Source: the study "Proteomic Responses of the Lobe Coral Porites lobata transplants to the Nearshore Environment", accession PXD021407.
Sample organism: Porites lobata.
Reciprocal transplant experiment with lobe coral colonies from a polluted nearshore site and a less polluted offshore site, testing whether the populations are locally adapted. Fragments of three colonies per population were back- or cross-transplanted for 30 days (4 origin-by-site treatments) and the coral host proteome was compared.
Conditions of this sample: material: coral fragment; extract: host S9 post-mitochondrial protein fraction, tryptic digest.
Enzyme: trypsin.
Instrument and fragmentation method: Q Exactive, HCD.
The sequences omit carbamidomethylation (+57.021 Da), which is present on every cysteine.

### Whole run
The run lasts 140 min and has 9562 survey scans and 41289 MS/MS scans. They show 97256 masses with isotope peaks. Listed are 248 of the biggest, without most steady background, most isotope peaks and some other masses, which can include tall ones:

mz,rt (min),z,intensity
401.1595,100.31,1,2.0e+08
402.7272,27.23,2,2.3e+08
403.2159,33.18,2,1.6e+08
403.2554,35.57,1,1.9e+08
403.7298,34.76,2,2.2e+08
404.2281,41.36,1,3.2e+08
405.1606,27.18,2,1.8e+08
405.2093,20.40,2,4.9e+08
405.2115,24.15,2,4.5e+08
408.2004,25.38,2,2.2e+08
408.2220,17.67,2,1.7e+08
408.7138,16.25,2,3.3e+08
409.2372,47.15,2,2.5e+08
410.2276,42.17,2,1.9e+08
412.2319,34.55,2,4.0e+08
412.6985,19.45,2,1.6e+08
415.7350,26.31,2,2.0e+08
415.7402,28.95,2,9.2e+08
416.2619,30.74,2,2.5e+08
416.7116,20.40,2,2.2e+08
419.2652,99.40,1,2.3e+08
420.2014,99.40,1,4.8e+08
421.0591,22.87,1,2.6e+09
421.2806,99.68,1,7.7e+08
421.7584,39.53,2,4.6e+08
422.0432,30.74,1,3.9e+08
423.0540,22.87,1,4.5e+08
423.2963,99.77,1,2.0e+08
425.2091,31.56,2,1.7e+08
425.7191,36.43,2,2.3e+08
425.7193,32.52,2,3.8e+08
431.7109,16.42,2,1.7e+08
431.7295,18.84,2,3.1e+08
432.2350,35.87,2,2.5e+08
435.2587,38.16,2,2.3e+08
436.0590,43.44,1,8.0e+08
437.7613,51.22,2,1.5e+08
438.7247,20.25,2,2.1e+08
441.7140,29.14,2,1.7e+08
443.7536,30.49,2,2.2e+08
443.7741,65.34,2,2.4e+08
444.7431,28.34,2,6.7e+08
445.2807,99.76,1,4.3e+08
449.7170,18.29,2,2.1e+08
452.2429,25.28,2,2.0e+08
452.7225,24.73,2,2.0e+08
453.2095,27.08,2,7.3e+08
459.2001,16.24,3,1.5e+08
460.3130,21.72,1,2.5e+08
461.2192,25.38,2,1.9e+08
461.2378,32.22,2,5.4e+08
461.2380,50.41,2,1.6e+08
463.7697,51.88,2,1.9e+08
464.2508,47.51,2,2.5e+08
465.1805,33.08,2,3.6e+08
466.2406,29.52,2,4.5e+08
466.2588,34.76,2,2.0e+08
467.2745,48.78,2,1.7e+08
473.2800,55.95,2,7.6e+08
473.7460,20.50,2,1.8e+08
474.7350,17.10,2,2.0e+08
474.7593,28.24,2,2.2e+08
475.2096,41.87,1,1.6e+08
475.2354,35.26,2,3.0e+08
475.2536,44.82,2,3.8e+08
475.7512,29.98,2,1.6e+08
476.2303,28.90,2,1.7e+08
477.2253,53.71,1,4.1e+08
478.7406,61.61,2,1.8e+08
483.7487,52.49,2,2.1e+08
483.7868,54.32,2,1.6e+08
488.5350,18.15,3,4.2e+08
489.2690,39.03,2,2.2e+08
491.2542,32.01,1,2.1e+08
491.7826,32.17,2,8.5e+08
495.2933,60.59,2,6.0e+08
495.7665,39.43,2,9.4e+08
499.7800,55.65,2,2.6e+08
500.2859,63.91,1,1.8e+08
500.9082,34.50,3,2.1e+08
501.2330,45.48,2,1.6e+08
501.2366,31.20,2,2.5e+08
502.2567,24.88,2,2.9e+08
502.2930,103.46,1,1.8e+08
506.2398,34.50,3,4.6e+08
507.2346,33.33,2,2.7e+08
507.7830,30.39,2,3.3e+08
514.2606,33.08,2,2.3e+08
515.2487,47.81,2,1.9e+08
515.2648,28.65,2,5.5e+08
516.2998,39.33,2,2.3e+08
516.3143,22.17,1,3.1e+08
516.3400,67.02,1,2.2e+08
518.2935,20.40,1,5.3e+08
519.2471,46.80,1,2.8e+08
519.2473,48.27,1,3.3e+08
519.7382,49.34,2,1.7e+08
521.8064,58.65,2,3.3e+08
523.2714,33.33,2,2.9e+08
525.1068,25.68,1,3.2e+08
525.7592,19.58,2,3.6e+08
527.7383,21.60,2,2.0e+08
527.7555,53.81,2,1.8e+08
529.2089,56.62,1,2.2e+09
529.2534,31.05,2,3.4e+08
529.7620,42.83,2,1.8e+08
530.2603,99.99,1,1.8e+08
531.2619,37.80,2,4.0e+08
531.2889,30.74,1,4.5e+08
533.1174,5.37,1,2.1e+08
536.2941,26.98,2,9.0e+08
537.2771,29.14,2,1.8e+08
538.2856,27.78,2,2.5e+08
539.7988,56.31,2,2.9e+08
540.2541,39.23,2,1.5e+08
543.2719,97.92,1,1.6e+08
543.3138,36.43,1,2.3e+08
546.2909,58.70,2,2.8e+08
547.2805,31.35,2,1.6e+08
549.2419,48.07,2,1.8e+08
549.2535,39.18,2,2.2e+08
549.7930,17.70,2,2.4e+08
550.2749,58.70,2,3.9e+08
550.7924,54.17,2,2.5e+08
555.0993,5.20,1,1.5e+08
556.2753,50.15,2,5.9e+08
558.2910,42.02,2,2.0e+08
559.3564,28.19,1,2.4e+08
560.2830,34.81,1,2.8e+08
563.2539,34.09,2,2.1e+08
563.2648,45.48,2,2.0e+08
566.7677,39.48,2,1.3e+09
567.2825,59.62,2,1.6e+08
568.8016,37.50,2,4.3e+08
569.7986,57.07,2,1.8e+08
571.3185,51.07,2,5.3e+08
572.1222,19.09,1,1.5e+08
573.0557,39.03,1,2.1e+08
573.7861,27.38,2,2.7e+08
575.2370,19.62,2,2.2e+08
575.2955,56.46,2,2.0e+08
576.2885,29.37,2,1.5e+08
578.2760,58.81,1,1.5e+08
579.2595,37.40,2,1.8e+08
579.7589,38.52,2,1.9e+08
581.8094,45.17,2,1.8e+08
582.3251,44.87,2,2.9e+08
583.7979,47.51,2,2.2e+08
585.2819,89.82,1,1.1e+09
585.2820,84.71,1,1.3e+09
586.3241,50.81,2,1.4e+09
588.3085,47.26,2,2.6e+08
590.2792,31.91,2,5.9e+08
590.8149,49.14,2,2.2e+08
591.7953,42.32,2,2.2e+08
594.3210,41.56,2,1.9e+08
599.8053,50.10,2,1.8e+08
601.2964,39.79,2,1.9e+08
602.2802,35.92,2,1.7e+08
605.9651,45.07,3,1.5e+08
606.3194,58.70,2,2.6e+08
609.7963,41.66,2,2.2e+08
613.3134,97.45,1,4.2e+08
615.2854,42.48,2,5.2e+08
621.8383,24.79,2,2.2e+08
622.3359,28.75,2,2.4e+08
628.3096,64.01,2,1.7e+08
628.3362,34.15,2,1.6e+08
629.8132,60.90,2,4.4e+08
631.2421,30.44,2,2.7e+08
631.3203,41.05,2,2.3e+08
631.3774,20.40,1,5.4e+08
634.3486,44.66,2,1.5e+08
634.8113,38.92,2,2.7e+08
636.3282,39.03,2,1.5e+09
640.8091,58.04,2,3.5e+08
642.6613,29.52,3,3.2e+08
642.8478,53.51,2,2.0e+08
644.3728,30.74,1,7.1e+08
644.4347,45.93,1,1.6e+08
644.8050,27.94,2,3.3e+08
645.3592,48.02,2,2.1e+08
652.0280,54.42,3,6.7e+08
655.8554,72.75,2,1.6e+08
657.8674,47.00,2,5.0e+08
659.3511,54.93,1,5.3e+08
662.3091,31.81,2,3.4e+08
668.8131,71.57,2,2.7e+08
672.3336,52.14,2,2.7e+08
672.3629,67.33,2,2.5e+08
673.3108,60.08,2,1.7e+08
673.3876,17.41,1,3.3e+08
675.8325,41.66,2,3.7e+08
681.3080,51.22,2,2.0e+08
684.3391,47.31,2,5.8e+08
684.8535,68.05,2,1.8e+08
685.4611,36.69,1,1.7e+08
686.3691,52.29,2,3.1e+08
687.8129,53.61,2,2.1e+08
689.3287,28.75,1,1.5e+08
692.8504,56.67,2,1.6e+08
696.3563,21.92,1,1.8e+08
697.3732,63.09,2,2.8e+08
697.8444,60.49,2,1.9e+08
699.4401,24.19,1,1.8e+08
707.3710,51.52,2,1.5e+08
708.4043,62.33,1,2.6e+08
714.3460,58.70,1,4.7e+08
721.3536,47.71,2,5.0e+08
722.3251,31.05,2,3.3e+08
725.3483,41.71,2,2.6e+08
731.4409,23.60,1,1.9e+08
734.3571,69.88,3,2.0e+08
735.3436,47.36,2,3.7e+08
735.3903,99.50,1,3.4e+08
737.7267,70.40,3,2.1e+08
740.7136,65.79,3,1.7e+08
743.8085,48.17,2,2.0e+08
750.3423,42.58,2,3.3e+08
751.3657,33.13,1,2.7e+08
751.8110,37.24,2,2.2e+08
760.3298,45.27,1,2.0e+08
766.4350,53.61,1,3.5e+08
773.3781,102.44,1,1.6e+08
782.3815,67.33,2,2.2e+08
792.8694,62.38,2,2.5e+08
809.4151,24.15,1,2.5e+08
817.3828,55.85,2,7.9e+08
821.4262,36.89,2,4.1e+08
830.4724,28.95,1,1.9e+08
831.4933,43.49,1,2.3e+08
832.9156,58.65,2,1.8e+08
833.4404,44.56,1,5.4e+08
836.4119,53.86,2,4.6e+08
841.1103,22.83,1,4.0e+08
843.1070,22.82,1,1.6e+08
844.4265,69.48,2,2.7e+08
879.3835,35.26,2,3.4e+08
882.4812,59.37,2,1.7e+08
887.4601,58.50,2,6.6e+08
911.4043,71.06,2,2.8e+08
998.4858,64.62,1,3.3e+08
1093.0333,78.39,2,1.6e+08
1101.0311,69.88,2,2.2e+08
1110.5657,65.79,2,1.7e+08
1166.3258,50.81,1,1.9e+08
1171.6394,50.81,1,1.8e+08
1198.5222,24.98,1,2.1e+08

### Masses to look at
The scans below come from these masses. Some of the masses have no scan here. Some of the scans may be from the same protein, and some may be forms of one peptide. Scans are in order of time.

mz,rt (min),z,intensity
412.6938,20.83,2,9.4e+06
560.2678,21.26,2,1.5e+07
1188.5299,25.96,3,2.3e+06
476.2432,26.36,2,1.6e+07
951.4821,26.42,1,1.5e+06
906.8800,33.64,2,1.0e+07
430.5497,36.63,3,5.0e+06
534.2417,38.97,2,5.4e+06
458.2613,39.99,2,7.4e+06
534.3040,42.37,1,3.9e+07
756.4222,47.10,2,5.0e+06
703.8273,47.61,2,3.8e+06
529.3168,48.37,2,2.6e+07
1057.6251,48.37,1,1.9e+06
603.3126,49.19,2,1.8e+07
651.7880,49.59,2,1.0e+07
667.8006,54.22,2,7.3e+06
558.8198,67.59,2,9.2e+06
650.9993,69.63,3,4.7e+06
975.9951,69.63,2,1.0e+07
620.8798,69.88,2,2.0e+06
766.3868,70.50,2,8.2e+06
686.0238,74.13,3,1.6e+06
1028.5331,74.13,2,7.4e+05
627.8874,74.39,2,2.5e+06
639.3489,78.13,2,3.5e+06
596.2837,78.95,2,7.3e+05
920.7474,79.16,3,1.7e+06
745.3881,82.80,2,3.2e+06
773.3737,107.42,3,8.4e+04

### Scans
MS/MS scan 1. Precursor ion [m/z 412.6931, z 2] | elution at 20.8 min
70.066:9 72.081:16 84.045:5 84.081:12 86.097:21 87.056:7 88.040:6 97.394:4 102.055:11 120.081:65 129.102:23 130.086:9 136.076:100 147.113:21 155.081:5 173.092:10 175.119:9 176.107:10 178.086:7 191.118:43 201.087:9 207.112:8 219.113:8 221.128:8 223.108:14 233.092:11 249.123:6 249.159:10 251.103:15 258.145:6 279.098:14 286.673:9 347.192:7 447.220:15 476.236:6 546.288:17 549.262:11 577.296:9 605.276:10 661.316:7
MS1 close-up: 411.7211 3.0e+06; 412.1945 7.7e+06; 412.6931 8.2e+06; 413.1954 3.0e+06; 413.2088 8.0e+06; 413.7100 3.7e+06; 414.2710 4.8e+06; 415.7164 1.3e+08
Top candidate: YDVGGGEK (firm, 99%)
From: protein-tyrosine-phosphatase (PLOB_00028928, A0ABN8NTK8)
Ions assigned:
| m/z | ion |
|---|---|
| 147.113 | y1 +K |
| 447.220 | y5 |
| 546.288 | y6 +V |
| 661.316 | y7 +D |
| 279.098 | b2 +YD |
| 129.102 | y1-H2O |
| 130.086 | y1-NH3 |
| 258.145 | y2-H2O |
| 251.103 | a2 |
| 72.081 | imm(V) |
| 84.045 | imm(E-H2O) |
| 84.081 | imm(K-NH3) |
| 88.040 | imm(D) |
| 102.055 | imm(E) |
| 136.076 | imm(Y) |

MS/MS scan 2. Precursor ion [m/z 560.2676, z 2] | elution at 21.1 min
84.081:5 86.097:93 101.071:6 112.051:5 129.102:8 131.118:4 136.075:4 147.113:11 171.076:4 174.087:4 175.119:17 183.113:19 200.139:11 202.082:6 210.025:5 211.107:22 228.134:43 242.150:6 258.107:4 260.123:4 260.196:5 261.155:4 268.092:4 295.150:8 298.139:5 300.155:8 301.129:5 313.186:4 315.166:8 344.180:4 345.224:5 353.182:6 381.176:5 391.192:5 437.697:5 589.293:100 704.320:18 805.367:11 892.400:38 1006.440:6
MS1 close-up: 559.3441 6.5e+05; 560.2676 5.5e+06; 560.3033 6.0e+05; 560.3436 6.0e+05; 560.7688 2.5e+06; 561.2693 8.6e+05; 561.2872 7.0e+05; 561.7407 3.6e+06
Top candidate: LNSTDPTSER (firm, 99%)
From: protein-tyrosine-phosphatase (PLOB_00028928, A0ABN8NTK8)
Ions assigned:
| m/z | ion |
|---|---|
| 175.119 | y1 +R |
| 391.192 | y3 +SE |
| 589.293 | y5 +PT |
| 295.150 | y5++ |
| 704.320 | y6 +D |
| 805.367 | y7 +T |
| 892.400 | y8 +S |
| 1006.440 | y9 +N |
| 228.134 | b2 +LN |
| 315.166 | b3 +S |
| 437.697 | y8-H2O++ |
| 211.107 | b2-NH3 |
| 298.139 | b3-NH3 |
| 200.139 | a2 |
| 174.087 | internal NS-CO |
| 202.082 | internal NS |
| 86.097 | imm(L/I) |

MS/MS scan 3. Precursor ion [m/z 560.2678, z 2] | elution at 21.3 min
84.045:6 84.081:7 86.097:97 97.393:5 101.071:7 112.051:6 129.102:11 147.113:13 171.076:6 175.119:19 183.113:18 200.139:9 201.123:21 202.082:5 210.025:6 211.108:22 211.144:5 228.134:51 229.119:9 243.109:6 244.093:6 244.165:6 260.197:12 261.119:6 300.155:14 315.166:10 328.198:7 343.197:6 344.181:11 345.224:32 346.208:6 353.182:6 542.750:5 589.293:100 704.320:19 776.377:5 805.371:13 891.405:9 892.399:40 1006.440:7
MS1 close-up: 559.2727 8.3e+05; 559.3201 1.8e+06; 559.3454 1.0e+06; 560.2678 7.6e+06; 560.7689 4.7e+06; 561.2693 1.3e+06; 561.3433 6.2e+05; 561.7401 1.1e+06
The same precursor as scan 2 and at about the same time. The peaks in common include that scan's b2, b3, y1, y5, y6, y7, y8 and y9.
Top candidate: LNSTDPTSER (firm, 99%)
From: protein-tyrosine-phosphatase (PLOB_00028928, A0ABN8NTK8)
Ions assigned:
| m/z | ion |
|---|---|
| 175.119 | y1 +R |
| 589.293 | y5 |
| 704.320 | y6 +D |
| 805.371 | y7 +T |
| 892.399 | y8 +S |
| 1006.440 | y9 +N |
| 228.134 | b2 +LN |
| 315.166 | b3 +S |
| 211.108 | b2-NH3 |
| 200.139 | a2 |
| 202.082 | internal NS |
| 84.045 | imm(E-H2O) |
| 86.097 | imm(L/I) |

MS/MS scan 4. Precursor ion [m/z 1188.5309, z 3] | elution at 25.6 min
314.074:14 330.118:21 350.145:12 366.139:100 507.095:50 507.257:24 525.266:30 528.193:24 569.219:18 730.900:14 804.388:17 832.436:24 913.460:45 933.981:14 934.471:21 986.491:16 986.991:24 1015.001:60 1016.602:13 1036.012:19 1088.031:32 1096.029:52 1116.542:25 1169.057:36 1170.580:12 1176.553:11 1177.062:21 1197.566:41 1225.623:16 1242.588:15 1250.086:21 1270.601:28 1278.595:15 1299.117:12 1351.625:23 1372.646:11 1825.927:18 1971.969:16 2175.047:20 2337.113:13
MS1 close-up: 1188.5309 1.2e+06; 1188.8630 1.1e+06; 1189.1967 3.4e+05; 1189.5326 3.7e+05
Top candidate: unidentified

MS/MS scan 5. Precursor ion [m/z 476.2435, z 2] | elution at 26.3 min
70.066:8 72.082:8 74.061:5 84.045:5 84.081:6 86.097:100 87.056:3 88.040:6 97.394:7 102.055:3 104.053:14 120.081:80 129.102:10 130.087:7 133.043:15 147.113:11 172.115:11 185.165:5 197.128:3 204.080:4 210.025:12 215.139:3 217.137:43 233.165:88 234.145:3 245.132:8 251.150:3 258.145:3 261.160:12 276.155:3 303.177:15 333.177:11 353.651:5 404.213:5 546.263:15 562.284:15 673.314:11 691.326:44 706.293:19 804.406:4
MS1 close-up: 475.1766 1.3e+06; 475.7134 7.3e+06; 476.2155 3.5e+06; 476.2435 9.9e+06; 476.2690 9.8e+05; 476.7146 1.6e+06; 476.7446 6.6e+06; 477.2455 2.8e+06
Top candidate: FIEGTAGEK (firm, 99%)
From: N-acyl-aliphatic-L-amino acid amidohydrolase (PLOB_00023720, A0ABN8NPU9)
Ions assigned:
| m/z | ion |
|---|---|
| 147.113 | y1 +K |
| 276.155 | y2 +E |
| 333.177 | y3 +G |
| 404.213 | y4 +A |
| 562.284 | y6 +GT |
| 691.326 | y7 +E |
| 804.406 | y8 +I |
| 261.160 | b2 +FI |
| 129.102 | y1-H2O |
| 130.087 | y1-NH3 |
| 258.145 | y2-H2O |
| 673.314 | y7-H2O |
| 233.165 | a2 |
| 74.061 | imm(T) |
| 84.045 | imm(E-H2O) |
| 84.081 | imm(K-NH3) |
| 86.097 | imm(L/I) |
| 102.055 | imm(E) |
| 120.081 | imm(F) |

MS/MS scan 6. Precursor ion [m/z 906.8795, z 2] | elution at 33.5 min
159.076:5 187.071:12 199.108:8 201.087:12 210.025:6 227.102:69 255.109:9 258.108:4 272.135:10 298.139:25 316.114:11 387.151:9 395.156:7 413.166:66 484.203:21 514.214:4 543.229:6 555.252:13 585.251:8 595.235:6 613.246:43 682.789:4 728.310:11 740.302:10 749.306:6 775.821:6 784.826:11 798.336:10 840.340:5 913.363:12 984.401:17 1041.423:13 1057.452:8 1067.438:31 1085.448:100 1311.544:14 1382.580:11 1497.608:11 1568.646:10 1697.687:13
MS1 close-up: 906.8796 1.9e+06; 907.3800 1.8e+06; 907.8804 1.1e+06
Top candidate: not identified

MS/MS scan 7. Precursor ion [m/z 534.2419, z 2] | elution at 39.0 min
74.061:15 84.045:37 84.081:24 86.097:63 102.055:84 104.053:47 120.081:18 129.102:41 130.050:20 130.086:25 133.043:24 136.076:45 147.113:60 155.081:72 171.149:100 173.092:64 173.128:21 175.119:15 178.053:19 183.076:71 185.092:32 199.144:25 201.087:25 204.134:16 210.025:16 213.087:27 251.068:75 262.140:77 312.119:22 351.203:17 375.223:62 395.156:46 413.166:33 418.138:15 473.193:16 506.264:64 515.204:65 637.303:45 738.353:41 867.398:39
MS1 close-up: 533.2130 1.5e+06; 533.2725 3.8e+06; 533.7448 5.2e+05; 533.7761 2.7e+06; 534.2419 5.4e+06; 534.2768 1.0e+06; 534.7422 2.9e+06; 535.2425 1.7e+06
Top candidate: EAETMMLDK (firm, 99%)
From: protein-tyrosine-phosphatase (PLOB_00028928, A0ABN8NTK8)
Ions assigned:
| m/z | ion |
|---|---|
| 147.113 | y1 +K |
| 262.140 | y2 +D |
| 375.223 | y3 +L |
| 506.264 | y4 +M |
| 637.303 | y5 +M |
| 738.353 | y6 +T |
| 867.398 | y7 +E |
| 201.087 | b2 +EA |
| 129.102 | y1-H2O |
| 130.086 | y1-NH3 |
| 183.076 | b2-H2O |
| 312.119 | b3-H2O |
| 413.166 | b4-H2O |
| 102.055 | a1 |
| 173.092 | a2 |
| 74.061 | imm(T) |
| 84.045 | imm(E-H2O) |
| 84.081 | imm(K-NH3) |
| 86.097 | imm(L/I) |
| 104.053 | imm(M) |

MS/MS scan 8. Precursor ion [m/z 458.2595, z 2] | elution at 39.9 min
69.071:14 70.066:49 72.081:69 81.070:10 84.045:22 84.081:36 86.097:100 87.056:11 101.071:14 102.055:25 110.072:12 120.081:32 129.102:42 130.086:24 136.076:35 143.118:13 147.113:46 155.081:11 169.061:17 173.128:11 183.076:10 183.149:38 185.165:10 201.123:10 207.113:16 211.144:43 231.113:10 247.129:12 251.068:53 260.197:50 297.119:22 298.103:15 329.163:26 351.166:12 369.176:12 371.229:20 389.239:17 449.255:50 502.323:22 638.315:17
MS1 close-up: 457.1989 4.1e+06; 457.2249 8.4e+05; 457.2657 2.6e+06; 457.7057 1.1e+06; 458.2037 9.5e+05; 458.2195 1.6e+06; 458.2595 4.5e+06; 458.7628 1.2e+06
Top candidate: QGEVIELK (firm, 99%)
From: protein-tyrosine-phosphatase (PLOB_00028928, A0ABN8NTK8)
Ions assigned:
| m/z | ion |
|---|---|
| 147.113 | y1 +K |
| 260.197 | y2 +L |
| 389.239 | y3 +E |
| 502.323 | y4 +I |
| 129.102 | y1-H2O |
| 130.086 | y1-NH3 |
| 371.229 | y3-H2O |
| 169.061 | b2-NH3 |
| 297.119 | b3-H2O |
| 298.103 | b3-NH3 |
| 638.315 | b6-H2O |
| 101.071 | a1 |
| 449.255 | precursor-H2O++ |
| 72.081 | imm(V) |
| 84.045 | imm(E-H2O) |
| 84.081 | imm(K-NH3) |
| 86.097 | imm(L/I) |
| 102.055 | imm(E) |

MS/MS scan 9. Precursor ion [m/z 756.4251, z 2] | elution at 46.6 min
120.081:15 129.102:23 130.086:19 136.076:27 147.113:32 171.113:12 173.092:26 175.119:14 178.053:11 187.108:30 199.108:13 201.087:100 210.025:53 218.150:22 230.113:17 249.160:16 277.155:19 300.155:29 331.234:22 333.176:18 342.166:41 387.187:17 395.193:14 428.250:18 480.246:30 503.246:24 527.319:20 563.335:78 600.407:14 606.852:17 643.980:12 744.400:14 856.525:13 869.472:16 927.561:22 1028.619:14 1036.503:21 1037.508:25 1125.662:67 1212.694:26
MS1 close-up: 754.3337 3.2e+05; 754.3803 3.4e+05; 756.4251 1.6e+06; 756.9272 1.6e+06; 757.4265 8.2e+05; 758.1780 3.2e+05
Top candidate: AEVSPTAQQGLVLAK (firm, 99%)
From: Bcl-2 Bcl-2 homology region 1-3 domain-containing protein (PLOB_00036292, A0ABN8P3C4)
Ions assigned:
| m/z | ion |
|---|---|
| 147.113 | y1 +K |
| 218.150 | y2 +A |
| 331.234 | y3 +L |
| 600.407 | y6 +GLV |
| 856.525 | y8 +QQ |
| 927.561 | y9 +A |
| 1028.619 | y10 +T |
| 1125.662 | y11 +P |
| 563.335 | y11++ |
| 1212.694 | y12 +S |
| 606.852 | y12++ |
| 201.087 | b2 +AE |
| 300.155 | b3 +V |
| 387.187 | b4 +S |
| 129.102 | y1-H2O |
| 130.086 | y1-NH3 |
| 173.092 | a2 |
| 171.113 | internal GL |
| 187.108 | internal VS |
| 199.108 | internal PT |

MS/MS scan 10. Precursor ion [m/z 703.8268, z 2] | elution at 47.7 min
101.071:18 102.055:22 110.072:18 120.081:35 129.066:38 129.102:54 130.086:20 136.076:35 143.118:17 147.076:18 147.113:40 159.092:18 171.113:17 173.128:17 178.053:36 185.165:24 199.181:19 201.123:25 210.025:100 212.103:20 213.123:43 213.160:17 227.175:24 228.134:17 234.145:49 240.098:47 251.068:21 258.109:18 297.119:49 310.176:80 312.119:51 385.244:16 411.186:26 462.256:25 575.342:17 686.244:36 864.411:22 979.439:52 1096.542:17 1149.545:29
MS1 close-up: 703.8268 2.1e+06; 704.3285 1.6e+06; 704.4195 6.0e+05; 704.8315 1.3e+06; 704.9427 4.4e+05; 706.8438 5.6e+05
Top candidate: EQGLDCEIDISK (firm, 99%)
From: protein-tyrosine-phosphatase (PLOB_00028928, A0ABN8NTK8)
Ions assigned:
| m/z | ion |
|---|---|
| 147.113 | y1 +K |
| 234.145 | y2 +S |
| 462.256 | y4 +DI |
| 575.342 | y5 +I |
| 864.411 | y7 +CE |
| 979.439 | y8 +D |
| 1149.545 | y10 +GL |
| 258.109 | b2 +EQ |
| 129.102 | y1-H2O |
| 130.086 | y1-NH3 |
| 240.098 | b2-H2O |
| 297.119 | b3-H2O |
| 411.186 | b4-NH3 |
| 686.244 | b6-NH3 |
| 102.055 | a1 |
| 101.071 | imm(Q) |

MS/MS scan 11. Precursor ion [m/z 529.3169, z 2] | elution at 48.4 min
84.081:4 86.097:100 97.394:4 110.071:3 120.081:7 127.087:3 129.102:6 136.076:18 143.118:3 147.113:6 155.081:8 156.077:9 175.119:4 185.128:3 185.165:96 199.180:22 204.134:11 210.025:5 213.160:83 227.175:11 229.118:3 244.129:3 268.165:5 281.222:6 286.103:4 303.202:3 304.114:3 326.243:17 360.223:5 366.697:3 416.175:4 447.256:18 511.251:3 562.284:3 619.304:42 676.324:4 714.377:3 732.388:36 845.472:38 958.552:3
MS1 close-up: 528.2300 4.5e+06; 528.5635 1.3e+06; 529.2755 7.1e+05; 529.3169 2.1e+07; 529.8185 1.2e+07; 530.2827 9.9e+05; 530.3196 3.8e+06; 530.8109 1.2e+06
Top candidate: VIILGDSGVGK (firm, 98%)
From: Ras-related protein Rab-7a (PLOB_00026105, A0ABN8NUP7)
Ions assigned:
| m/z | ion |
|---|---|
| 147.113 | y1 +K |
| 204.134 | y2 +G |
| 303.202 | y3 +V |
| 360.223 | y4 +G |
| 447.256 | y5 +S |
| 562.284 | y6 +D |
| 619.304 | y7 +G |
| 732.388 | y8 +L |
| 366.697 | y8++ |
| 845.472 | y9 +I |
| 958.552 | y10 +I |
| 213.160 | b2 +VI |
| 326.243 | b3 +I |
| 129.102 | y1-H2O |
| 714.377 | y8-H2O |
| 185.165 | a2 |
| 199.180 | internal II-CO |
| 227.175 | internal II |
| 244.129 | internal SGV |
| 84.081 | imm(K-NH3) |
| 86.097 | imm(L/I) |

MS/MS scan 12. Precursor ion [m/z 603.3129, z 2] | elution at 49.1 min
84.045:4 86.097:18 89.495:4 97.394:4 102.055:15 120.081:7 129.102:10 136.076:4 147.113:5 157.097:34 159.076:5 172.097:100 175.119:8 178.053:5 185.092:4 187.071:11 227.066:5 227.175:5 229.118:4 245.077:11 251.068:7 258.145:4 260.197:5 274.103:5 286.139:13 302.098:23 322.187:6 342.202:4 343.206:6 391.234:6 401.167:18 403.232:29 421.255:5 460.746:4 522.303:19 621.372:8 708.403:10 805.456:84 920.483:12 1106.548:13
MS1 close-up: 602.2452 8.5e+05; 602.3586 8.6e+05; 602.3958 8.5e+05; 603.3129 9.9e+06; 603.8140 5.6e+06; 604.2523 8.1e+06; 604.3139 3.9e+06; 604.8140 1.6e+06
Top candidate: VGEDPSVTVFR (firm, 99%)
From: N-acyl-aliphatic-L-amino acid amidohydrolase (PLOB_00023720, A0ABN8NPU9)
Ions assigned:
| m/z | ion |
|---|---|
| 175.119 | y1 +R |
| 322.187 | y2 +F |
| 421.255 | y3 +V |
| 522.303 | y4 +T |
| 621.372 | y5 +V |
| 708.403 | y6 +S |
| 805.456 | y7 +P |
| 403.232 | y7++ |
| 920.483 | y8 +D |
| 460.746 | y8++ |
| 1106.548 | y10 +GE |
| 157.097 | b2 +VG |
| 286.139 | b3 +E |
| 401.167 | b4 +D |
| 129.102 | a2 |
| 258.145 | a3 |
| 159.076 | internal GE-CO |
| 185.092 | internal PS |
| 187.071 | internal GE |
| 227.066 | internal ED-H2O |
| 245.077 | internal ED |
| 302.098 | internal GED |
| 84.045 | imm(E-H2O) |
| 102.055 | imm(E) |
| 120.081 | imm(F) |

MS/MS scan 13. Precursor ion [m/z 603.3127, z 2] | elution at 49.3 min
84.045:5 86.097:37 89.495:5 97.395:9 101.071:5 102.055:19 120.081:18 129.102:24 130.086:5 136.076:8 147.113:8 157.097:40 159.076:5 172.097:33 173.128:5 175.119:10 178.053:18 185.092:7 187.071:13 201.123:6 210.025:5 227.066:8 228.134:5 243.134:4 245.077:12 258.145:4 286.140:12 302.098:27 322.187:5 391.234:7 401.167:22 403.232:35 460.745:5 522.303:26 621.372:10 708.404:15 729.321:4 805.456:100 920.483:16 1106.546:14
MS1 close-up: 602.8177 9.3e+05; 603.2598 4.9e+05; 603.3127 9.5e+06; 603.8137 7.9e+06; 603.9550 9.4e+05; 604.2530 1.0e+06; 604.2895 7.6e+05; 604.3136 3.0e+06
Same precursor as scan 12 and at about the same time. Recurring here: scan 12's y4, y5, y6, y7, y7++, y8, y8++ and y10.
Top candidate: VGEDPSVTVFR (firm, 99%)
From: N-acyl-aliphatic-L-amino acid amidohydrolase (PLOB_00023720, A0ABN8NPU9)
Ions assigned:
| m/z | ion |
|---|---|
| 175.119 | y1 +R |
| 322.187 | y2 +F |
| 522.303 | y4 +TV |
| 621.372 | y5 +V |
| 708.404 | y6 +S |
| 805.456 | y7 +P |
| 403.232 | y7++ |
| 920.483 | y8 +D |
| 460.745 | y8++ |
| 1106.546 | y10 +GE |
| 157.097 | b2 +VG |
| 286.140 | b3 +E |
| 401.167 | b4 +D |
| 129.102 | a2 |
| 258.145 | a3 |
| 159.076 | internal GE-CO |
| 173.128 | internal VT-CO |
| 185.092 | internal PS |
| 187.071 | internal GE |
| 201.123 | internal VT |
| 227.066 | internal ED-H2O |
| 245.077 | internal ED |
| 302.098 | internal GED |
| 84.045 | imm(E-H2O) |
| 102.055 | imm(E) |
| 120.081 | imm(F) |

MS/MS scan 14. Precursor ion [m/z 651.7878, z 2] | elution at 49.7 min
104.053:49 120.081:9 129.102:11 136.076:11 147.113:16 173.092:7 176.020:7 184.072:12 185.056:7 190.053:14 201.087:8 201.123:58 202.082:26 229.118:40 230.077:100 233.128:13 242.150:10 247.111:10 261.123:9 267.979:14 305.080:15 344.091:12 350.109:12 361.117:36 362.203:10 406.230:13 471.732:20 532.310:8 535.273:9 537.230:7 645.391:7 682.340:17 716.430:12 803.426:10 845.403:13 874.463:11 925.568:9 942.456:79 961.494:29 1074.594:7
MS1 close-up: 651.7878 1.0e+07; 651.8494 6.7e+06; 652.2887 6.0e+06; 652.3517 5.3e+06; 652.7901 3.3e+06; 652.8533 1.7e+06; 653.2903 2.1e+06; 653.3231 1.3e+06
Top candidate: NDMPYFETSAK (firm, 99%)
From: Ras-related protein Rab-7a (PLOB_00026105, A0ABN8NUP7)
Ions assigned:
| m/z | ion |
|---|---|
| 147.113 | y1 +K |
| 406.230 | y4 +TSA |
| 535.273 | y5 +E |
| 682.340 | y6 +F |
| 845.403 | y7 +Y |
| 942.456 | y8 +P |
| 471.732 | y8++ |
| 230.077 | b2 +ND |
| 361.117 | b3 +M |
| 129.102 | y1-H2O |
| 201.123 | y2-NH3 |
| 344.091 | b3-NH3 |
| 202.082 | a2 |
| 233.128 | internal PY-CO |
| 261.123 | internal PY |
| 104.053 | imm(M) |
| 120.081 | imm(F) |
| 136.076 | imm(Y) |
Probable second peptide in the scan: EAADSLALAVSQK (2+), giving b2 201.087, y3 362.203, y5 532.310, y6 645.391, y7 716.430

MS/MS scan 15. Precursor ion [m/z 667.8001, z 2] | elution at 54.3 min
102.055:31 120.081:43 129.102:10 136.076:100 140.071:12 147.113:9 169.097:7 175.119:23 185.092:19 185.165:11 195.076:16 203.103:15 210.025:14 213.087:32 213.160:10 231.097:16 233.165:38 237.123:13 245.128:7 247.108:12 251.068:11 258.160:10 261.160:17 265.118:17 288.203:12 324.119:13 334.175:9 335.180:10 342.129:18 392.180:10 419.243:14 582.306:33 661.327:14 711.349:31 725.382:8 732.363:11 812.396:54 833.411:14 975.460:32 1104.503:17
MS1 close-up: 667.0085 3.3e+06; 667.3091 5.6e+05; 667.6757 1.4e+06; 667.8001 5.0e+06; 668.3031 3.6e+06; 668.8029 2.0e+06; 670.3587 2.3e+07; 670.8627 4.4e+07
Top candidate: ETEYTEYMLR (firm, 99%)
From: protein-tyrosine-phosphatase (PLOB_00028928, A0ABN8NTK8)
Ions assigned:
| m/z | ion |
|---|---|
| 175.119 | y1 +R |
| 288.203 | y2 +L |
| 419.243 | y3 +M |
| 582.306 | y4 +Y |
| 711.349 | y5 +E |
| 812.396 | y6 +T |
| 975.460 | y7 +Y |
| 1104.503 | y8 +E |
| 231.097 | b2 +ET |
| 213.087 | b2-H2O |
| 342.129 | b3-H2O |
| 102.055 | a1 |
| 203.103 | a2 |
| 237.123 | internal YT-CO |
| 247.108 | internal YT-H2O |
| 265.118 | internal YT |
| 136.076 | imm(Y) |

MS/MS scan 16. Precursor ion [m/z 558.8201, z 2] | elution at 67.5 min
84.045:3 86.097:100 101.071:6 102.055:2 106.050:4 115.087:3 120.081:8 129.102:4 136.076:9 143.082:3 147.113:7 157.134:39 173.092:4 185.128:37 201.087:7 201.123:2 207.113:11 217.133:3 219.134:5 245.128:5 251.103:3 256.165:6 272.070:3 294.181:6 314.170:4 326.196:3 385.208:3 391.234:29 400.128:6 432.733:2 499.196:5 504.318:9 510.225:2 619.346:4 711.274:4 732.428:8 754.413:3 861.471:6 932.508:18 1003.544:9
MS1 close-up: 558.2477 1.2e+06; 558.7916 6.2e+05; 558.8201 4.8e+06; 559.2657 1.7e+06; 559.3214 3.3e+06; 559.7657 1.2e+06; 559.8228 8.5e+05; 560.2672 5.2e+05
Top candidate: IAAELDLPFK (firm, 99%)
From: N-acyl-aliphatic-L-amino acid amidohydrolase (PLOB_00023720, A0ABN8NPU9)
Ions assigned:
| m/z | ion |
|---|---|
| 147.113 | y1 +K |
| 294.181 | y2 +F |
| 391.234 | y3 +P |
| 504.318 | y4 +L |
| 619.346 | y5 +D |
| 732.428 | y6 +L |
| 861.471 | y7 +E |
| 932.508 | y8 +A |
| 1003.544 | y9 +A |
| 185.128 | b2 +IA |
| 256.165 | b3 +A |
| 385.208 | b4 +E |
| 129.102 | y1-H2O |
| 157.134 | a2 |
| 115.087 | internal AA-CO |
| 143.082 | internal AA |
| 173.092 | internal AE-CO |
| 201.087 | internal AE |
| 217.133 | internal PF-CO |
| 245.128 | internal PF |
| 314.170 | internal AEL |
| 84.045 | imm(E-H2O) |
| 86.097 | imm(L/I) |
| 102.055 | imm(E) |
| 120.081 | imm(F) |

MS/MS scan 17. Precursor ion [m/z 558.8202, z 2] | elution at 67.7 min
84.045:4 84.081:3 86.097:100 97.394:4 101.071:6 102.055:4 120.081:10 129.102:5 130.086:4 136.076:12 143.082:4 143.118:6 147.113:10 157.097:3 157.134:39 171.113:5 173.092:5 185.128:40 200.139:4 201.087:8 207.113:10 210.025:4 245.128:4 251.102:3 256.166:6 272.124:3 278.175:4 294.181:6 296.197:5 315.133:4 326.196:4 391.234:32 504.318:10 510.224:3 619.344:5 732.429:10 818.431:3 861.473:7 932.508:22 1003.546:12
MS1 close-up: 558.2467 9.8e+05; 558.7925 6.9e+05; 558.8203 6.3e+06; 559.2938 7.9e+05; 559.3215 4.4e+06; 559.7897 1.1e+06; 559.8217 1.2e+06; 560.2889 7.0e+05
The same precursor as scan 16 and at about the same time. The peaks in common include scan 16's y2, y3, y4, y5, y6, y7, y8 and y9.
Top candidate: IAAELDLPFK (firm, 99%)
From: N-acyl-aliphatic-L-amino acid amidohydrolase (PLOB_00023720, A0ABN8NPU9)
Ions assigned:
| m/z | ion |
|---|---|
| 147.113 | y1 +K |
| 294.181 | y2 +F |
| 391.234 | y3 +P |
| 504.318 | y4 +L |
| 619.344 | y5 +D |
| 732.429 | y6 +L |
| 861.473 | y7 +E |
| 932.508 | y8 +A |
| 1003.546 | y9 +A |
| 185.128 | b2 +IA |
| 256.166 | b3 +A |
| 129.102 | y1-H2O |
| 130.086 | y1-NH3 |
| 157.134 | a2 |
| 143.082 | internal AA |
| 173.092 | internal AE-CO |
| 201.087 | internal AE |
| 245.128 | internal PF |
| 272.124 | internal AAE |
| 84.045 | imm(E-H2O) |
| 84.081 | imm(K-NH3) |
| 86.097 | imm(L/I) |
| 102.055 | imm(E) |
| 120.081 | imm(F) |

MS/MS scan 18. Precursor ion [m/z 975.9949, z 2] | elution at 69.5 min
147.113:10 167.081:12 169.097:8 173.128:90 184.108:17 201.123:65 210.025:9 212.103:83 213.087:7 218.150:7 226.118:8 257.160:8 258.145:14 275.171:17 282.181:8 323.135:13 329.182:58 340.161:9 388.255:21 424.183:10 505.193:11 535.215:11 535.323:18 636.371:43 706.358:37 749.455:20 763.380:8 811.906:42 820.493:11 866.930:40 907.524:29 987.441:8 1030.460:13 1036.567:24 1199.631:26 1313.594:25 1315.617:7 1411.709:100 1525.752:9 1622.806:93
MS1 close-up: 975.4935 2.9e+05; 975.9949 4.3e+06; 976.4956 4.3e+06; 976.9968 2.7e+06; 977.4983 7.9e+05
Top candidate: TVQPNPDYESAITFLQK (firm, 99%)
From: N-acyl-aliphatic-L-amino acid amidohydrolase (PLOB_00023720, A0ABN8NPU9)
Ions assigned:
| m/z | ion |
|---|---|
| 147.113 | y1 +K |
| 275.171 | y2 +Q |
| 388.255 | y3 +L |
| 535.323 | y4 +F |
| 636.371 | y5 +T |
| 749.455 | y6 +I |
| 820.493 | y7 +A |
| 907.524 | y8 +S |
| 1036.567 | y9 +E |
| 1199.631 | y10 +Y |
| 1411.709 | y12 +PD |
| 706.358 | y12++ |
| 1525.752 | y13 +N |
| 763.380 | y13++ |
| 1622.806 | y14 +P |
| 811.906 | y14++ |
| 201.123 | b2 +TV |
| 329.182 | b3 +Q |
| 1315.617 | b12 |
| 257.160 | y2-H2O |
| 258.145 | y2-NH3 |
| 866.930 | y15-H2O++ |
| 173.128 | a2 |
| 184.108 | internal PN-CO |
| 212.103 | internal PN |
| 213.087 | internal PD |
| 226.118 | internal QP |
| 340.161 | internal QPN |
| 424.183 | internal PNPD |
| 505.193 | internal PDYE |

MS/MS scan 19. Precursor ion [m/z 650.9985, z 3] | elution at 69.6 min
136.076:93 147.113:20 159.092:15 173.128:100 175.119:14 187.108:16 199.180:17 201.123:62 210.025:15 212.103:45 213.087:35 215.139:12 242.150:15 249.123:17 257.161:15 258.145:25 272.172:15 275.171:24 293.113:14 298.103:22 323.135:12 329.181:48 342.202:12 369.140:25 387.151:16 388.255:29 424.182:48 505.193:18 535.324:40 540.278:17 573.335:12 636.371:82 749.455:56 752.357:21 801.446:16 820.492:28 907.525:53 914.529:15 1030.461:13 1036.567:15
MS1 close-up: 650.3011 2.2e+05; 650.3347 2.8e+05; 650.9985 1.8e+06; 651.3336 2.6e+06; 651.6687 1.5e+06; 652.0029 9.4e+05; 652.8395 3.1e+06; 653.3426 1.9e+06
The same neutral mass as scan 18, at another charge and at about the same time. The peaks in common include that scan's y2, y3, y4, y5, y6, y7, y8 and y9.
Top candidate: TVQPNPDYESAITFLQK (firm, 99%)
From: N-acyl-aliphatic-L-amino acid amidohydrolase (PLOB_00023720, A0ABN8NPU9)
Ions assigned:
| m/z | ion |
|---|---|
| 147.113 | y1 +K |
| 275.171 | y2 +Q |
| 388.255 | y3 +L |
| 535.324 | y4 +F |
| 636.371 | y5 +T |
| 749.455 | y6 +I |
| 820.492 | y7 +A |
| 907.525 | y8 +S |
| 1036.567 | y9 +E |
| 201.123 | b2 +TV |
| 329.181 | b3 +Q |
| 540.278 | b5 +PN |
| 752.357 | b7 +PD |
| 257.161 | y2-H2O |
| 258.145 | y2-NH3 |
| 173.128 | a2 |
| 212.103 | internal PN |
| 213.087 | internal PD |
| 215.139 | internal IT |
| 242.150 | internal LQ |
| 249.123 | internal TF |
| 293.113 | internal YE |
| 424.182 | internal PNPD |
| 505.193 | internal PDYE |
| 136.076 | imm(Y) |

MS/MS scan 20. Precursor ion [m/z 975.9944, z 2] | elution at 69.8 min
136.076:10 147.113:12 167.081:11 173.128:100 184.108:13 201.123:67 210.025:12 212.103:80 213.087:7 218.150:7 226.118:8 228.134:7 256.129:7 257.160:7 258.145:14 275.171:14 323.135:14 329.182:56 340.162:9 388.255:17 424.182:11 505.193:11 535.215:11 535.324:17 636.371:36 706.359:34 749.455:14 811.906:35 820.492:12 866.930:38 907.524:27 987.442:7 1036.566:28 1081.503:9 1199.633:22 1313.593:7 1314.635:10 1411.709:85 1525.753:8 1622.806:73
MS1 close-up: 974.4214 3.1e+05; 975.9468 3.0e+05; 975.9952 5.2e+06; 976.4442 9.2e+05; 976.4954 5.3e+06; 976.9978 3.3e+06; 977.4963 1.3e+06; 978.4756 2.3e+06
The same neutral mass as scan 19, in a different charge state and at about the same time. Shared peaks include that scan's y2, y3, y4, y5, y6, y7, y8 and y9.
Top candidate: TVQPNPDYESAITFLQK (firm, 99%)
From: N-acyl-aliphatic-L-amino acid amidohydrolase (PLOB_00023720, A0ABN8NPU9)
Ions assigned:
| m/z | ion |
|---|---|
| 147.113 | y1 +K |
| 275.171 | y2 +Q |
| 388.255 | y3 +L |
| 535.324 | y4 +F |
| 636.371 | y5 +T |
| 749.455 | y6 +I |
| 820.492 | y7 +A |
| 907.524 | y8 +S |
| 1036.566 | y9 +E |
| 1199.633 | y10 +Y |
| 1411.709 | y12 +PD |
| 706.359 | y12++ |
| 1525.753 | y13 +N |
| 1622.806 | y14 +P |
| 811.906 | y14++ |
| 201.123 | b2 +TV |
| 329.182 | b3 +Q |
| 257.160 | y2-H2O |
| 258.145 | y2-NH3 |
| 866.930 | y15-H2O++ |
| 173.128 | a2 |
| 184.108 | internal PN-CO |
| 212.103 | internal PN |
| 213.087 | internal PD |
| 226.118 | internal QP |
| 228.134 | internal VQ |
| 340.162 | internal QPN |
| 424.182 | internal PNPD |
| 505.193 | internal PDYE |
| 136.076 | imm(Y) |

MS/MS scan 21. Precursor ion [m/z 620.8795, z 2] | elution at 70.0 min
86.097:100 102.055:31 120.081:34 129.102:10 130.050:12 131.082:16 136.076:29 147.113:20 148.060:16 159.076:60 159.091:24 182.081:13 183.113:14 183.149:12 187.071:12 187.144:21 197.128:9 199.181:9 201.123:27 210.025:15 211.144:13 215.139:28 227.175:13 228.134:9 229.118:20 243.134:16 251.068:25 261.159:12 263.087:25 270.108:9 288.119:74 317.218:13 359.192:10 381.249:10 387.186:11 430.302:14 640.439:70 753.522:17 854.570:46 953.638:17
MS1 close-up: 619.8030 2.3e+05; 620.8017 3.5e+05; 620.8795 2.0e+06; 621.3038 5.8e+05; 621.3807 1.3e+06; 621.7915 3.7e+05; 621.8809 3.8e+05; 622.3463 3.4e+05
Top candidate: TGEVTIPIIGIK (firm, 99%)
From: Uncharacterized protein (PLOB_00006849, A0ABN8QHN6)
Ions assigned:
| m/z | ion |
|---|---|
| 147.113 | y1 +K |
| 317.218 | y3 +GI |
| 430.302 | y4 +I |
| 640.439 | y6 +PI |
| 753.522 | y7 +I |
| 854.570 | y8 +T |
| 953.638 | y9 +V |
| 159.076 | b2 +TG |
| 288.119 | b3 +E |
| 387.186 | b4 +V |
| 129.102 | y1-H2O |
| 270.108 | b3-H2O |
| 131.082 | a2 |
| 359.192 | a4 |
| 183.113 | internal VT-H2O |
| 183.149 | internal IP-CO |
| 187.071 | internal GE |
| 187.144 | internal TI-CO |
| 197.128 | internal TI-H2O |
| 199.181 | internal II-CO |
| 201.123 | internal VT |
| 211.144 | internal IP |
| 215.139 | internal TI |
| 227.175 | internal II |
| 229.118 | internal EV |
| 381.249 | internal PIIG |
| 86.097 | imm(L/I) |
| 102.055 | imm(E) |

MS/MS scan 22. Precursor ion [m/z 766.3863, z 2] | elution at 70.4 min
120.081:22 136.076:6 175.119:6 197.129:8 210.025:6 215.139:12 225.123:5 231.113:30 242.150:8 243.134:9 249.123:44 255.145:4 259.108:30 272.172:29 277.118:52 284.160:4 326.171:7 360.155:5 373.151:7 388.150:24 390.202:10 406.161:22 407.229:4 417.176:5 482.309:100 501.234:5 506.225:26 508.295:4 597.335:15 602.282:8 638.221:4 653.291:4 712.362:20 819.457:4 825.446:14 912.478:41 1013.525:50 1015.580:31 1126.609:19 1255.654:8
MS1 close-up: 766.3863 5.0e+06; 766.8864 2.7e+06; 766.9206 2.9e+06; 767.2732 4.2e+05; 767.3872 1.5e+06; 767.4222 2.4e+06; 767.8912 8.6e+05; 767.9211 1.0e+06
Top candidate: EFELTSLDDPIPR (fair, 70%); or EFELTSIDDPIPR (speculative, 25%)
From: protein-tyrosine-phosphatase (PLOB_00028928, A0ABN8NTK8)
Ions assigned (first sequence):
| m/z | ion |
|---|---|
| 175.119 | y1 +R |
| 272.172 | y2 +P |
| 482.309 | y4 +PI |
| 597.335 | y5 +D |
| 712.362 | y6 +D |
| 825.446 | y7 +L |
| 912.478 | y8 +S |
| 1013.525 | y9 +T |
| 1126.609 | y10 +L |
| 1255.654 | y11 +E |
| 277.118 | b2 +EF |
| 406.161 | b3 +E |
| 255.145 | y2-NH3 |
| 259.108 | b2-H2O |
| 388.150 | b3-H2O |
| 501.234 | b4-H2O |
| 602.282 | b5-H2O |
| 249.123 | a2 |
| 197.129 | internal LT-H2O |
| 215.139 | internal LT |
| 225.123 | internal EL-H2O |
| 243.134 | internal EL |
| 326.171 | internal DPI |
| 390.202 | internal FEL |
| 120.081 | imm(F) |

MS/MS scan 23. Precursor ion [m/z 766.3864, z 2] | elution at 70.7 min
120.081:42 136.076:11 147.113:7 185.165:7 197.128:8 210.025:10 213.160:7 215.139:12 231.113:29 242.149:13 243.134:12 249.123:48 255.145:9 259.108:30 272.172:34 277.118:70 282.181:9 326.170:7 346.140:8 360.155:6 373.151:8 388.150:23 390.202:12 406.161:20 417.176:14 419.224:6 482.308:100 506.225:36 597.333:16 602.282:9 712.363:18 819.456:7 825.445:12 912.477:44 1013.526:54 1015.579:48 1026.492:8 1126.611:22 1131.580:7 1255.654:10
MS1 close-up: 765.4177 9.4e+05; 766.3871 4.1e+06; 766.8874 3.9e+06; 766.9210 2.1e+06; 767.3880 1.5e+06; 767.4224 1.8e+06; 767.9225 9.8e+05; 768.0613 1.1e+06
Top candidate: EFELTSLDDPIPR (fair, 70%); or EFELTSIDDPIPR (speculative, 25%)
From: protein-tyrosine-phosphatase (PLOB_00028928, A0ABN8NTK8)
Ions assigned (first sequence):
| m/z | ion |
|---|---|
| 272.172 | y2 +PR |
| 482.308 | y4 +PI |
| 597.333 | y5 +D |
| 712.363 | y6 +D |
| 825.445 | y7 +L |
| 912.477 | y8 +S |
| 1013.526 | y9 +T |
| 1126.611 | y10 +L |
| 1255.654 | y11 +E |
| 277.118 | b2 +EF |
| 406.161 | b3 +E |
| 255.145 | y2-NH3 |
| 259.108 | b2-H2O |
| 388.150 | b3-H2O |
| 602.282 | b5-H2O |
| 249.123 | a2 |
| 197.128 | internal LT-H2O |
| 215.139 | internal LT |
| 243.134 | internal EL |
| 326.170 | internal DPI |
| 390.202 | internal FEL |
| 120.081 | imm(F) |

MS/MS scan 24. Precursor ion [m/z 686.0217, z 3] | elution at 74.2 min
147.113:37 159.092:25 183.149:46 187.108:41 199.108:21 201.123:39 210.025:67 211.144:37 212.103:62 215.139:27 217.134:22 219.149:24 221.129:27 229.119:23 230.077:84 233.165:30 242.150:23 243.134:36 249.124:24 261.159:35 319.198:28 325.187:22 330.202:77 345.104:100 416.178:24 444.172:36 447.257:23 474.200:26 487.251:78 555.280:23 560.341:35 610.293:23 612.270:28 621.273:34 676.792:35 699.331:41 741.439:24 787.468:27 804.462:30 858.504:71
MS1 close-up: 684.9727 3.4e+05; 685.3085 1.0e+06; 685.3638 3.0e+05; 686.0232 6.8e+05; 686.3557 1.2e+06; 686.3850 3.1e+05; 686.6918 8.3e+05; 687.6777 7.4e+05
Top candidate: NDDVPLSEQTVAQVLQTAK (firm, 99%)
From: Coatomer subunit zeta (PLOB_00033507, A0ABN8P1J7)
Ions assigned:
| m/z | ion |
|---|---|
| 147.113 | y1 +K |
| 319.198 | y3 +TA |
| 447.257 | y4 +Q |
| 560.341 | y5 +L |
| 787.468 | y7 +QV |
| 858.504 | y8 +A |
| 230.077 | b2 +ND |
| 345.104 | b3 +D |
| 444.172 | b4 +V |
| 201.123 | y2-NH3 |
| 416.178 | a4 |
| 555.280 | internal PLSEQ |

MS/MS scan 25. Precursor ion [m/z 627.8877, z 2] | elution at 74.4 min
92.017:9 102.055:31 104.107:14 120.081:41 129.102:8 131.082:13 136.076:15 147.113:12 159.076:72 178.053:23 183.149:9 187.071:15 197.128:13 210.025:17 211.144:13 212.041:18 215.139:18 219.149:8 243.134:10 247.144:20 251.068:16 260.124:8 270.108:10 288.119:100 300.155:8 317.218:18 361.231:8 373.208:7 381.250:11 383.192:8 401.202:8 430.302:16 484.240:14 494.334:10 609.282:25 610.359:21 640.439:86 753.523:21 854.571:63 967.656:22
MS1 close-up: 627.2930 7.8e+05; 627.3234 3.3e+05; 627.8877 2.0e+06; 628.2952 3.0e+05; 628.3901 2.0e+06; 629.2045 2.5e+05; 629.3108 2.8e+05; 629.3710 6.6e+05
Top candidate: unassigned

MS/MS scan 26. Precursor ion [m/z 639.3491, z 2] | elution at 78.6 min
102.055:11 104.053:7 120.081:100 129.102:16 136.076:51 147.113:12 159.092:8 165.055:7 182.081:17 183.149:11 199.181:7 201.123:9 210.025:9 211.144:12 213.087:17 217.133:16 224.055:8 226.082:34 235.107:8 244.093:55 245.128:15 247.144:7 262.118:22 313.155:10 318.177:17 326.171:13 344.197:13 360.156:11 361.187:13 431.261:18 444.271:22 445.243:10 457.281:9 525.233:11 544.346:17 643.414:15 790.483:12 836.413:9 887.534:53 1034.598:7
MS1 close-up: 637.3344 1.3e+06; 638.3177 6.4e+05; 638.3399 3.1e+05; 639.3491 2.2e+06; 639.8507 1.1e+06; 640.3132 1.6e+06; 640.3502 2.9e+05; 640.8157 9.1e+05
Top candidate: ENFPFVLLGNK (firm, 99%)
From: Ras-related protein Rab-7a (PLOB_00026105, A0ABN8NUP7)
Ions assigned:
| m/z | ion |
|---|---|
| 147.113 | y1 +K |
| 318.177 | y3 +GN |
| 431.261 | y4 +L |
| 544.346 | y5 +L |
| 643.414 | y6 +V |
| 790.483 | y7 +F |
| 887.534 | y8 +P |
| 444.271 | y8++ |
| 1034.598 | y9 +F |
| 244.093 | b2 +EN |
| 129.102 | y1-H2O |
| 226.082 | b2-H2O |
| 102.055 | a1 |
| 217.133 | internal FP-CO |
| 245.128 | internal FP |
| 247.144 | internal FV |
| 262.118 | internal NF |
| 344.197 | internal PFV |
| 457.281 | internal PFVL |
| 120.081 | imm(F) |

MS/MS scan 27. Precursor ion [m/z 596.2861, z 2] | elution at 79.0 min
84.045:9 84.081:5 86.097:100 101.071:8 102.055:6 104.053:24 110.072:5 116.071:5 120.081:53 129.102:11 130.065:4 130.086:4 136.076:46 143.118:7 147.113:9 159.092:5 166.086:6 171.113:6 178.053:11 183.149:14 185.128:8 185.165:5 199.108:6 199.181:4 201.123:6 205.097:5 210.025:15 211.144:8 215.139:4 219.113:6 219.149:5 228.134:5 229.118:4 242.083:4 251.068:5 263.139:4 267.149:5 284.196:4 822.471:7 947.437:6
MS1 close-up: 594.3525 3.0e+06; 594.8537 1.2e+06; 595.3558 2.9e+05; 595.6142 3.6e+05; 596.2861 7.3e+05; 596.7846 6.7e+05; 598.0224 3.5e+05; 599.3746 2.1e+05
Top candidate: not identified

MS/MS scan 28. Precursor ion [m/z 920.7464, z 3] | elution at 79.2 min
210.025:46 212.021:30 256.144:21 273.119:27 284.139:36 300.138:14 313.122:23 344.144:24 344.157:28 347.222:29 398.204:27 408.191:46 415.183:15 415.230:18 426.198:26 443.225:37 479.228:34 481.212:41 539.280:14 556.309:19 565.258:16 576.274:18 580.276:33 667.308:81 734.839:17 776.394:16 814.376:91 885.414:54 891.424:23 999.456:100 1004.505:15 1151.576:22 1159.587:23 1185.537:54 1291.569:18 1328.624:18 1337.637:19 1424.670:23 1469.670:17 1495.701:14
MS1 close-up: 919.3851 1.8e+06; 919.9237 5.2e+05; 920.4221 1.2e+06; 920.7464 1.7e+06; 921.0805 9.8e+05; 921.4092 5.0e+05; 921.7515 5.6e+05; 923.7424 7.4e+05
Top candidate: TGNAVLTSTSEDDPWWNAFSTACTK selected as M+1 (firm, 99%)
From: N-acyl-aliphatic-L-amino acid amidohydrolase (PLOB_00023720, A0ABN8NPU9)
Ions assigned:
| m/z | ion |
|---|---|
| 408.191 | y3 +CTK |
| 479.228 | y4 +A |
| 580.276 | y5 +T |
| 667.308 | y6 +S |
| 814.376 | y7 +F |
| 885.414 | y8 +A |
| 999.456 | y9 +N |
| 1185.537 | y10 +W |
| 734.839 | y12++ +PW |
| 273.119 | b3 +TGN |
| 344.157 | b4 +A |
| 443.225 | b5 +V |
| 556.309 | b6 +L |
| 1291.569 | b13 |
| 426.198 | b5-NH3 |
| 539.280 | b6-NH3 |
| 415.230 | a5 |
| 256.144 | internal PW-CO |
| 284.139 | internal PW |

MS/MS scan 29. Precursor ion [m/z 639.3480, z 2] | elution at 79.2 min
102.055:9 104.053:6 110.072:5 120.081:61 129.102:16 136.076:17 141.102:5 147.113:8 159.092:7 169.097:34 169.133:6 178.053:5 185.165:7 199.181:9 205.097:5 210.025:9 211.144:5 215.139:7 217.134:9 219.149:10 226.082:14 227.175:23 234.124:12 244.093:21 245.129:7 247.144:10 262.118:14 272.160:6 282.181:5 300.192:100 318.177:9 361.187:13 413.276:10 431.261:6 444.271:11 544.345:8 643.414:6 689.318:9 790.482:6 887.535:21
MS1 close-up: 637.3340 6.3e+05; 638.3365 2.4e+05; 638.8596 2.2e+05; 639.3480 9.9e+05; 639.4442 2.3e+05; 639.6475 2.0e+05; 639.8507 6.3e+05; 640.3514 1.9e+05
The same precursor as scan 26. The peaks in common include scan 26's y1, y3, y4, y5, y6, y7, y8 and y8++.
Top candidate: ENFPFVLLGNK (firm, 99%)
From: Ras-related protein Rab-7a (PLOB_00026105, A0ABN8NUP7)
Ions assigned:
| m/z | ion |
|---|---|
| 147.113 | y1 +K |
| 318.177 | y3 +GN |
| 431.261 | y4 +L |
| 544.345 | y5 +L |
| 643.414 | y6 +V |
| 790.482 | y7 +F |
| 887.535 | y8 +P |
| 444.271 | y8++ |
| 244.093 | b2 +EN |
| 129.102 | y1-H2O |
| 226.082 | b2-H2O |
| 102.055 | a1 |
| 120.081 | imm(F) |

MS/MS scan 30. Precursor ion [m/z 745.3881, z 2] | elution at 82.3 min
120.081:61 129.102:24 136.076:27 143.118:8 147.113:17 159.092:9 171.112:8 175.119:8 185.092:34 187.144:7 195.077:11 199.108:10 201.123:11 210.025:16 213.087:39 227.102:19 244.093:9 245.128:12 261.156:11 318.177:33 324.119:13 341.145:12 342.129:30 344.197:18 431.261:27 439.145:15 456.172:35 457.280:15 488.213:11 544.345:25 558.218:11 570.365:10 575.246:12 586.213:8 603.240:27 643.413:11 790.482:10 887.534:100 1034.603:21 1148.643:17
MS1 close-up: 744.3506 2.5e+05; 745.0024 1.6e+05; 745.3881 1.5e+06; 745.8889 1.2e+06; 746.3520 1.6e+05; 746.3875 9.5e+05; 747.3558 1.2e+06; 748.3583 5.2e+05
Relative to scan 26, this peptide measures about 212.08 Da heavier. The peaks in common include scan 26's y1, y3, y4, y5, y6, y7, y8 and y9. Shifted by that mass: that scan's b2 to 456.172 (b4 here).
Top candidate: DPENFPFVLLGNK (firm, 99%)
From: Ras-related protein Rab-7a (PLOB_00026105, A0ABN8NUP7)
Ions assigned:
| m/z | ion |
|---|---|
| 147.113 | y1 +K |
| 261.156 | y2 +N |
| 318.177 | y3 +G |
| 431.261 | y4 +L |
| 544.345 | y5 +L |
| 643.413 | y6 +V |
| 790.482 | y7 +F |
| 887.534 | y8 +P |
| 1034.603 | y9 +F |
| 1148.643 | y10 +N |
| 213.087 | b2 +DP |
| 342.129 | b3 +E |
| 456.172 | b4 +N |
| 603.240 | b5 +F |
| 129.102 | y1-H2O |
| 195.077 | b2-H2O |
| 324.119 | b3-H2O |
| 439.145 | b4-NH3 |
| 586.213 | b5-NH3 |
| 185.092 | a2 |
| 575.246 | a5 |
| 143.118 | internal LG-CO |
| 171.112 | internal LG |
| 199.108 | internal PE-CO |
| 227.102 | internal PE |
| 244.093 | internal EN |
| 245.128 | internal FP |
| 341.145 | internal PEN |
| 344.197 | internal PFV |
| 457.280 | internal PFVL |
| 488.213 | internal PENF |
| 570.365 | internal PFVLL |
| 120.081 | imm(F) |

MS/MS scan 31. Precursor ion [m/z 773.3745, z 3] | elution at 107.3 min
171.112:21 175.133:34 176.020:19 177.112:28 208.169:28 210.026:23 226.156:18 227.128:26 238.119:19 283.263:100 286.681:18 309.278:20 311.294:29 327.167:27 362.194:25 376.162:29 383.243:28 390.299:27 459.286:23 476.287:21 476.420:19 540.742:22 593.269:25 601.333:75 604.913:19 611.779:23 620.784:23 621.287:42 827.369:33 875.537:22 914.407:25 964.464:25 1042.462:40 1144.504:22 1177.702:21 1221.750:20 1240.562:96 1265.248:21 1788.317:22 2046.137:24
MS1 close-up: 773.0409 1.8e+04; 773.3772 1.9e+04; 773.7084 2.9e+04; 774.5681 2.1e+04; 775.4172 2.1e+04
Top candidate: none found

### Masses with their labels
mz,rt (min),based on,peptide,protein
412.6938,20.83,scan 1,YDVGGGEK,protein-tyrosine-phosphatase (A0ABN8NTK8)
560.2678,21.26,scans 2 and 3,LNSTDPTSER,protein-tyrosine-phosphatase (A0ABN8NTK8)
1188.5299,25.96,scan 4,unassigned,-
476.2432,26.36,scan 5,FIEGTAGEK,N-acyl-aliphatic-L-amino acid amidohydrolase (A0ABN8NPU9)
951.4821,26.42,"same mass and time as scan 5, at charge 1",FIEGTAGEK,N-acyl-aliphatic-L-amino acid amidohydrolase (A0ABN8NPU9)
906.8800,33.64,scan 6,unassigned,-
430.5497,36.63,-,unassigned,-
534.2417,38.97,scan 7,EAETMMLDK,protein-tyrosine-phosphatase (A0ABN8NTK8)
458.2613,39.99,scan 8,QGEVIELK,protein-tyrosine-phosphatase (A0ABN8NTK8)
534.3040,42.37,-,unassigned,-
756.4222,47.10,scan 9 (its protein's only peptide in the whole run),AEVSPTAQQGLVLAK,Bcl-2 Bcl-2 homology region 1-3 domain-containing protein (A0ABN8P3C4) (rests on one peptide)
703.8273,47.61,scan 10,EQGLDCEIDISK,protein-tyrosine-phosphatase (A0ABN8NTK8)
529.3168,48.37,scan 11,VIILGDSGVGK,Ras-related protein Rab-7a (A0ABN8NUP7)
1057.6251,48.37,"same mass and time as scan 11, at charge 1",VIILGDSGVGK,Ras-related protein Rab-7a (A0ABN8NUP7)
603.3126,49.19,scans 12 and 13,VGEDPSVTVFR,N-acyl-aliphatic-L-amino acid amidohydrolase (A0ABN8NPU9)
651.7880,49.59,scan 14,NDMPYFETSAK,Ras-related protein Rab-7a (A0ABN8NUP7)
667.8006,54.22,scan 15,ETEYTEYMLR,protein-tyrosine-phosphatase (A0ABN8NTK8)
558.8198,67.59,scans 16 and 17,IAAELDLPFK,N-acyl-aliphatic-L-amino acid amidohydrolase (A0ABN8NPU9)
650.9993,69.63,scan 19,TVQPNPDYESAITFLQK,N-acyl-aliphatic-L-amino acid amidohydrolase (A0ABN8NPU9)
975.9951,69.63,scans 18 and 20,TVQPNPDYESAITFLQK,N-acyl-aliphatic-L-amino acid amidohydrolase (A0ABN8NPU9)
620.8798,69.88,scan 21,TGEVTIPIIGIK,Uncharacterized protein (A0ABN8QHN6)
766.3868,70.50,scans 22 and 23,EFELTSLDDPIPR (I or L uncertain),protein-tyrosine-phosphatase (A0ABN8NTK8)
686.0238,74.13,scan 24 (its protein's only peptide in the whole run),NDDVPLSEQTVAQVLQTAK,Coatomer subunit zeta (A0ABN8P1J7) (rests on one peptide)
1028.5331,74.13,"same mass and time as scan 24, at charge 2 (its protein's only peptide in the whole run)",NDDVPLSEQTVAQVLQTAK,Coatomer subunit zeta (A0ABN8P1J7) (rests on one peptide)
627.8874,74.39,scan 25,unassigned,-
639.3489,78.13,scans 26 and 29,ENFPFVLLGNK,Ras-related protein Rab-7a (A0ABN8NUP7)
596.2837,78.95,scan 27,unassigned,-
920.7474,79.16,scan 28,TGNAVLTSTSEDDPWWNAFSTACTK selected as M+1,N-acyl-aliphatic-L-amino acid amidohydrolase (A0ABN8NPU9)
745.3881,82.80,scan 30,DPENFPFVLLGNK,Ras-related protein Rab-7a (A0ABN8NUP7)
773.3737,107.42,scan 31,unassigned,-

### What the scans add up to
- Scans 1, 2, 3, 7, 8, 10, 15, 22 and 23: 7 peptides of protein-tyrosine-phosphatase (PLOB_00028928, A0ABN8NTK8). These scans cover residues 88-95, 98-107, 117-125, 167-174, 372-394 and 462-473 of its 569 residues.
- Scans 5, 12, 13, 16, 17, 18, 19, 20 and 28: 5 peptides of N-acyl-aliphatic-L-amino acid amidohydrolase (PLOB_00023720, A0ABN8NPU9). These scans cover residues 8-18, 25-51, 212-220 and 311-335 of its 406 residues.
- Scans 11, 14, 26, 29 and 30: 4 peptides of Ras-related protein Rab-7a (PLOB_00026105, A0ABN8NUP7). These scans cover residues 11-21, 114-126 and 147-157 of its 205 residues.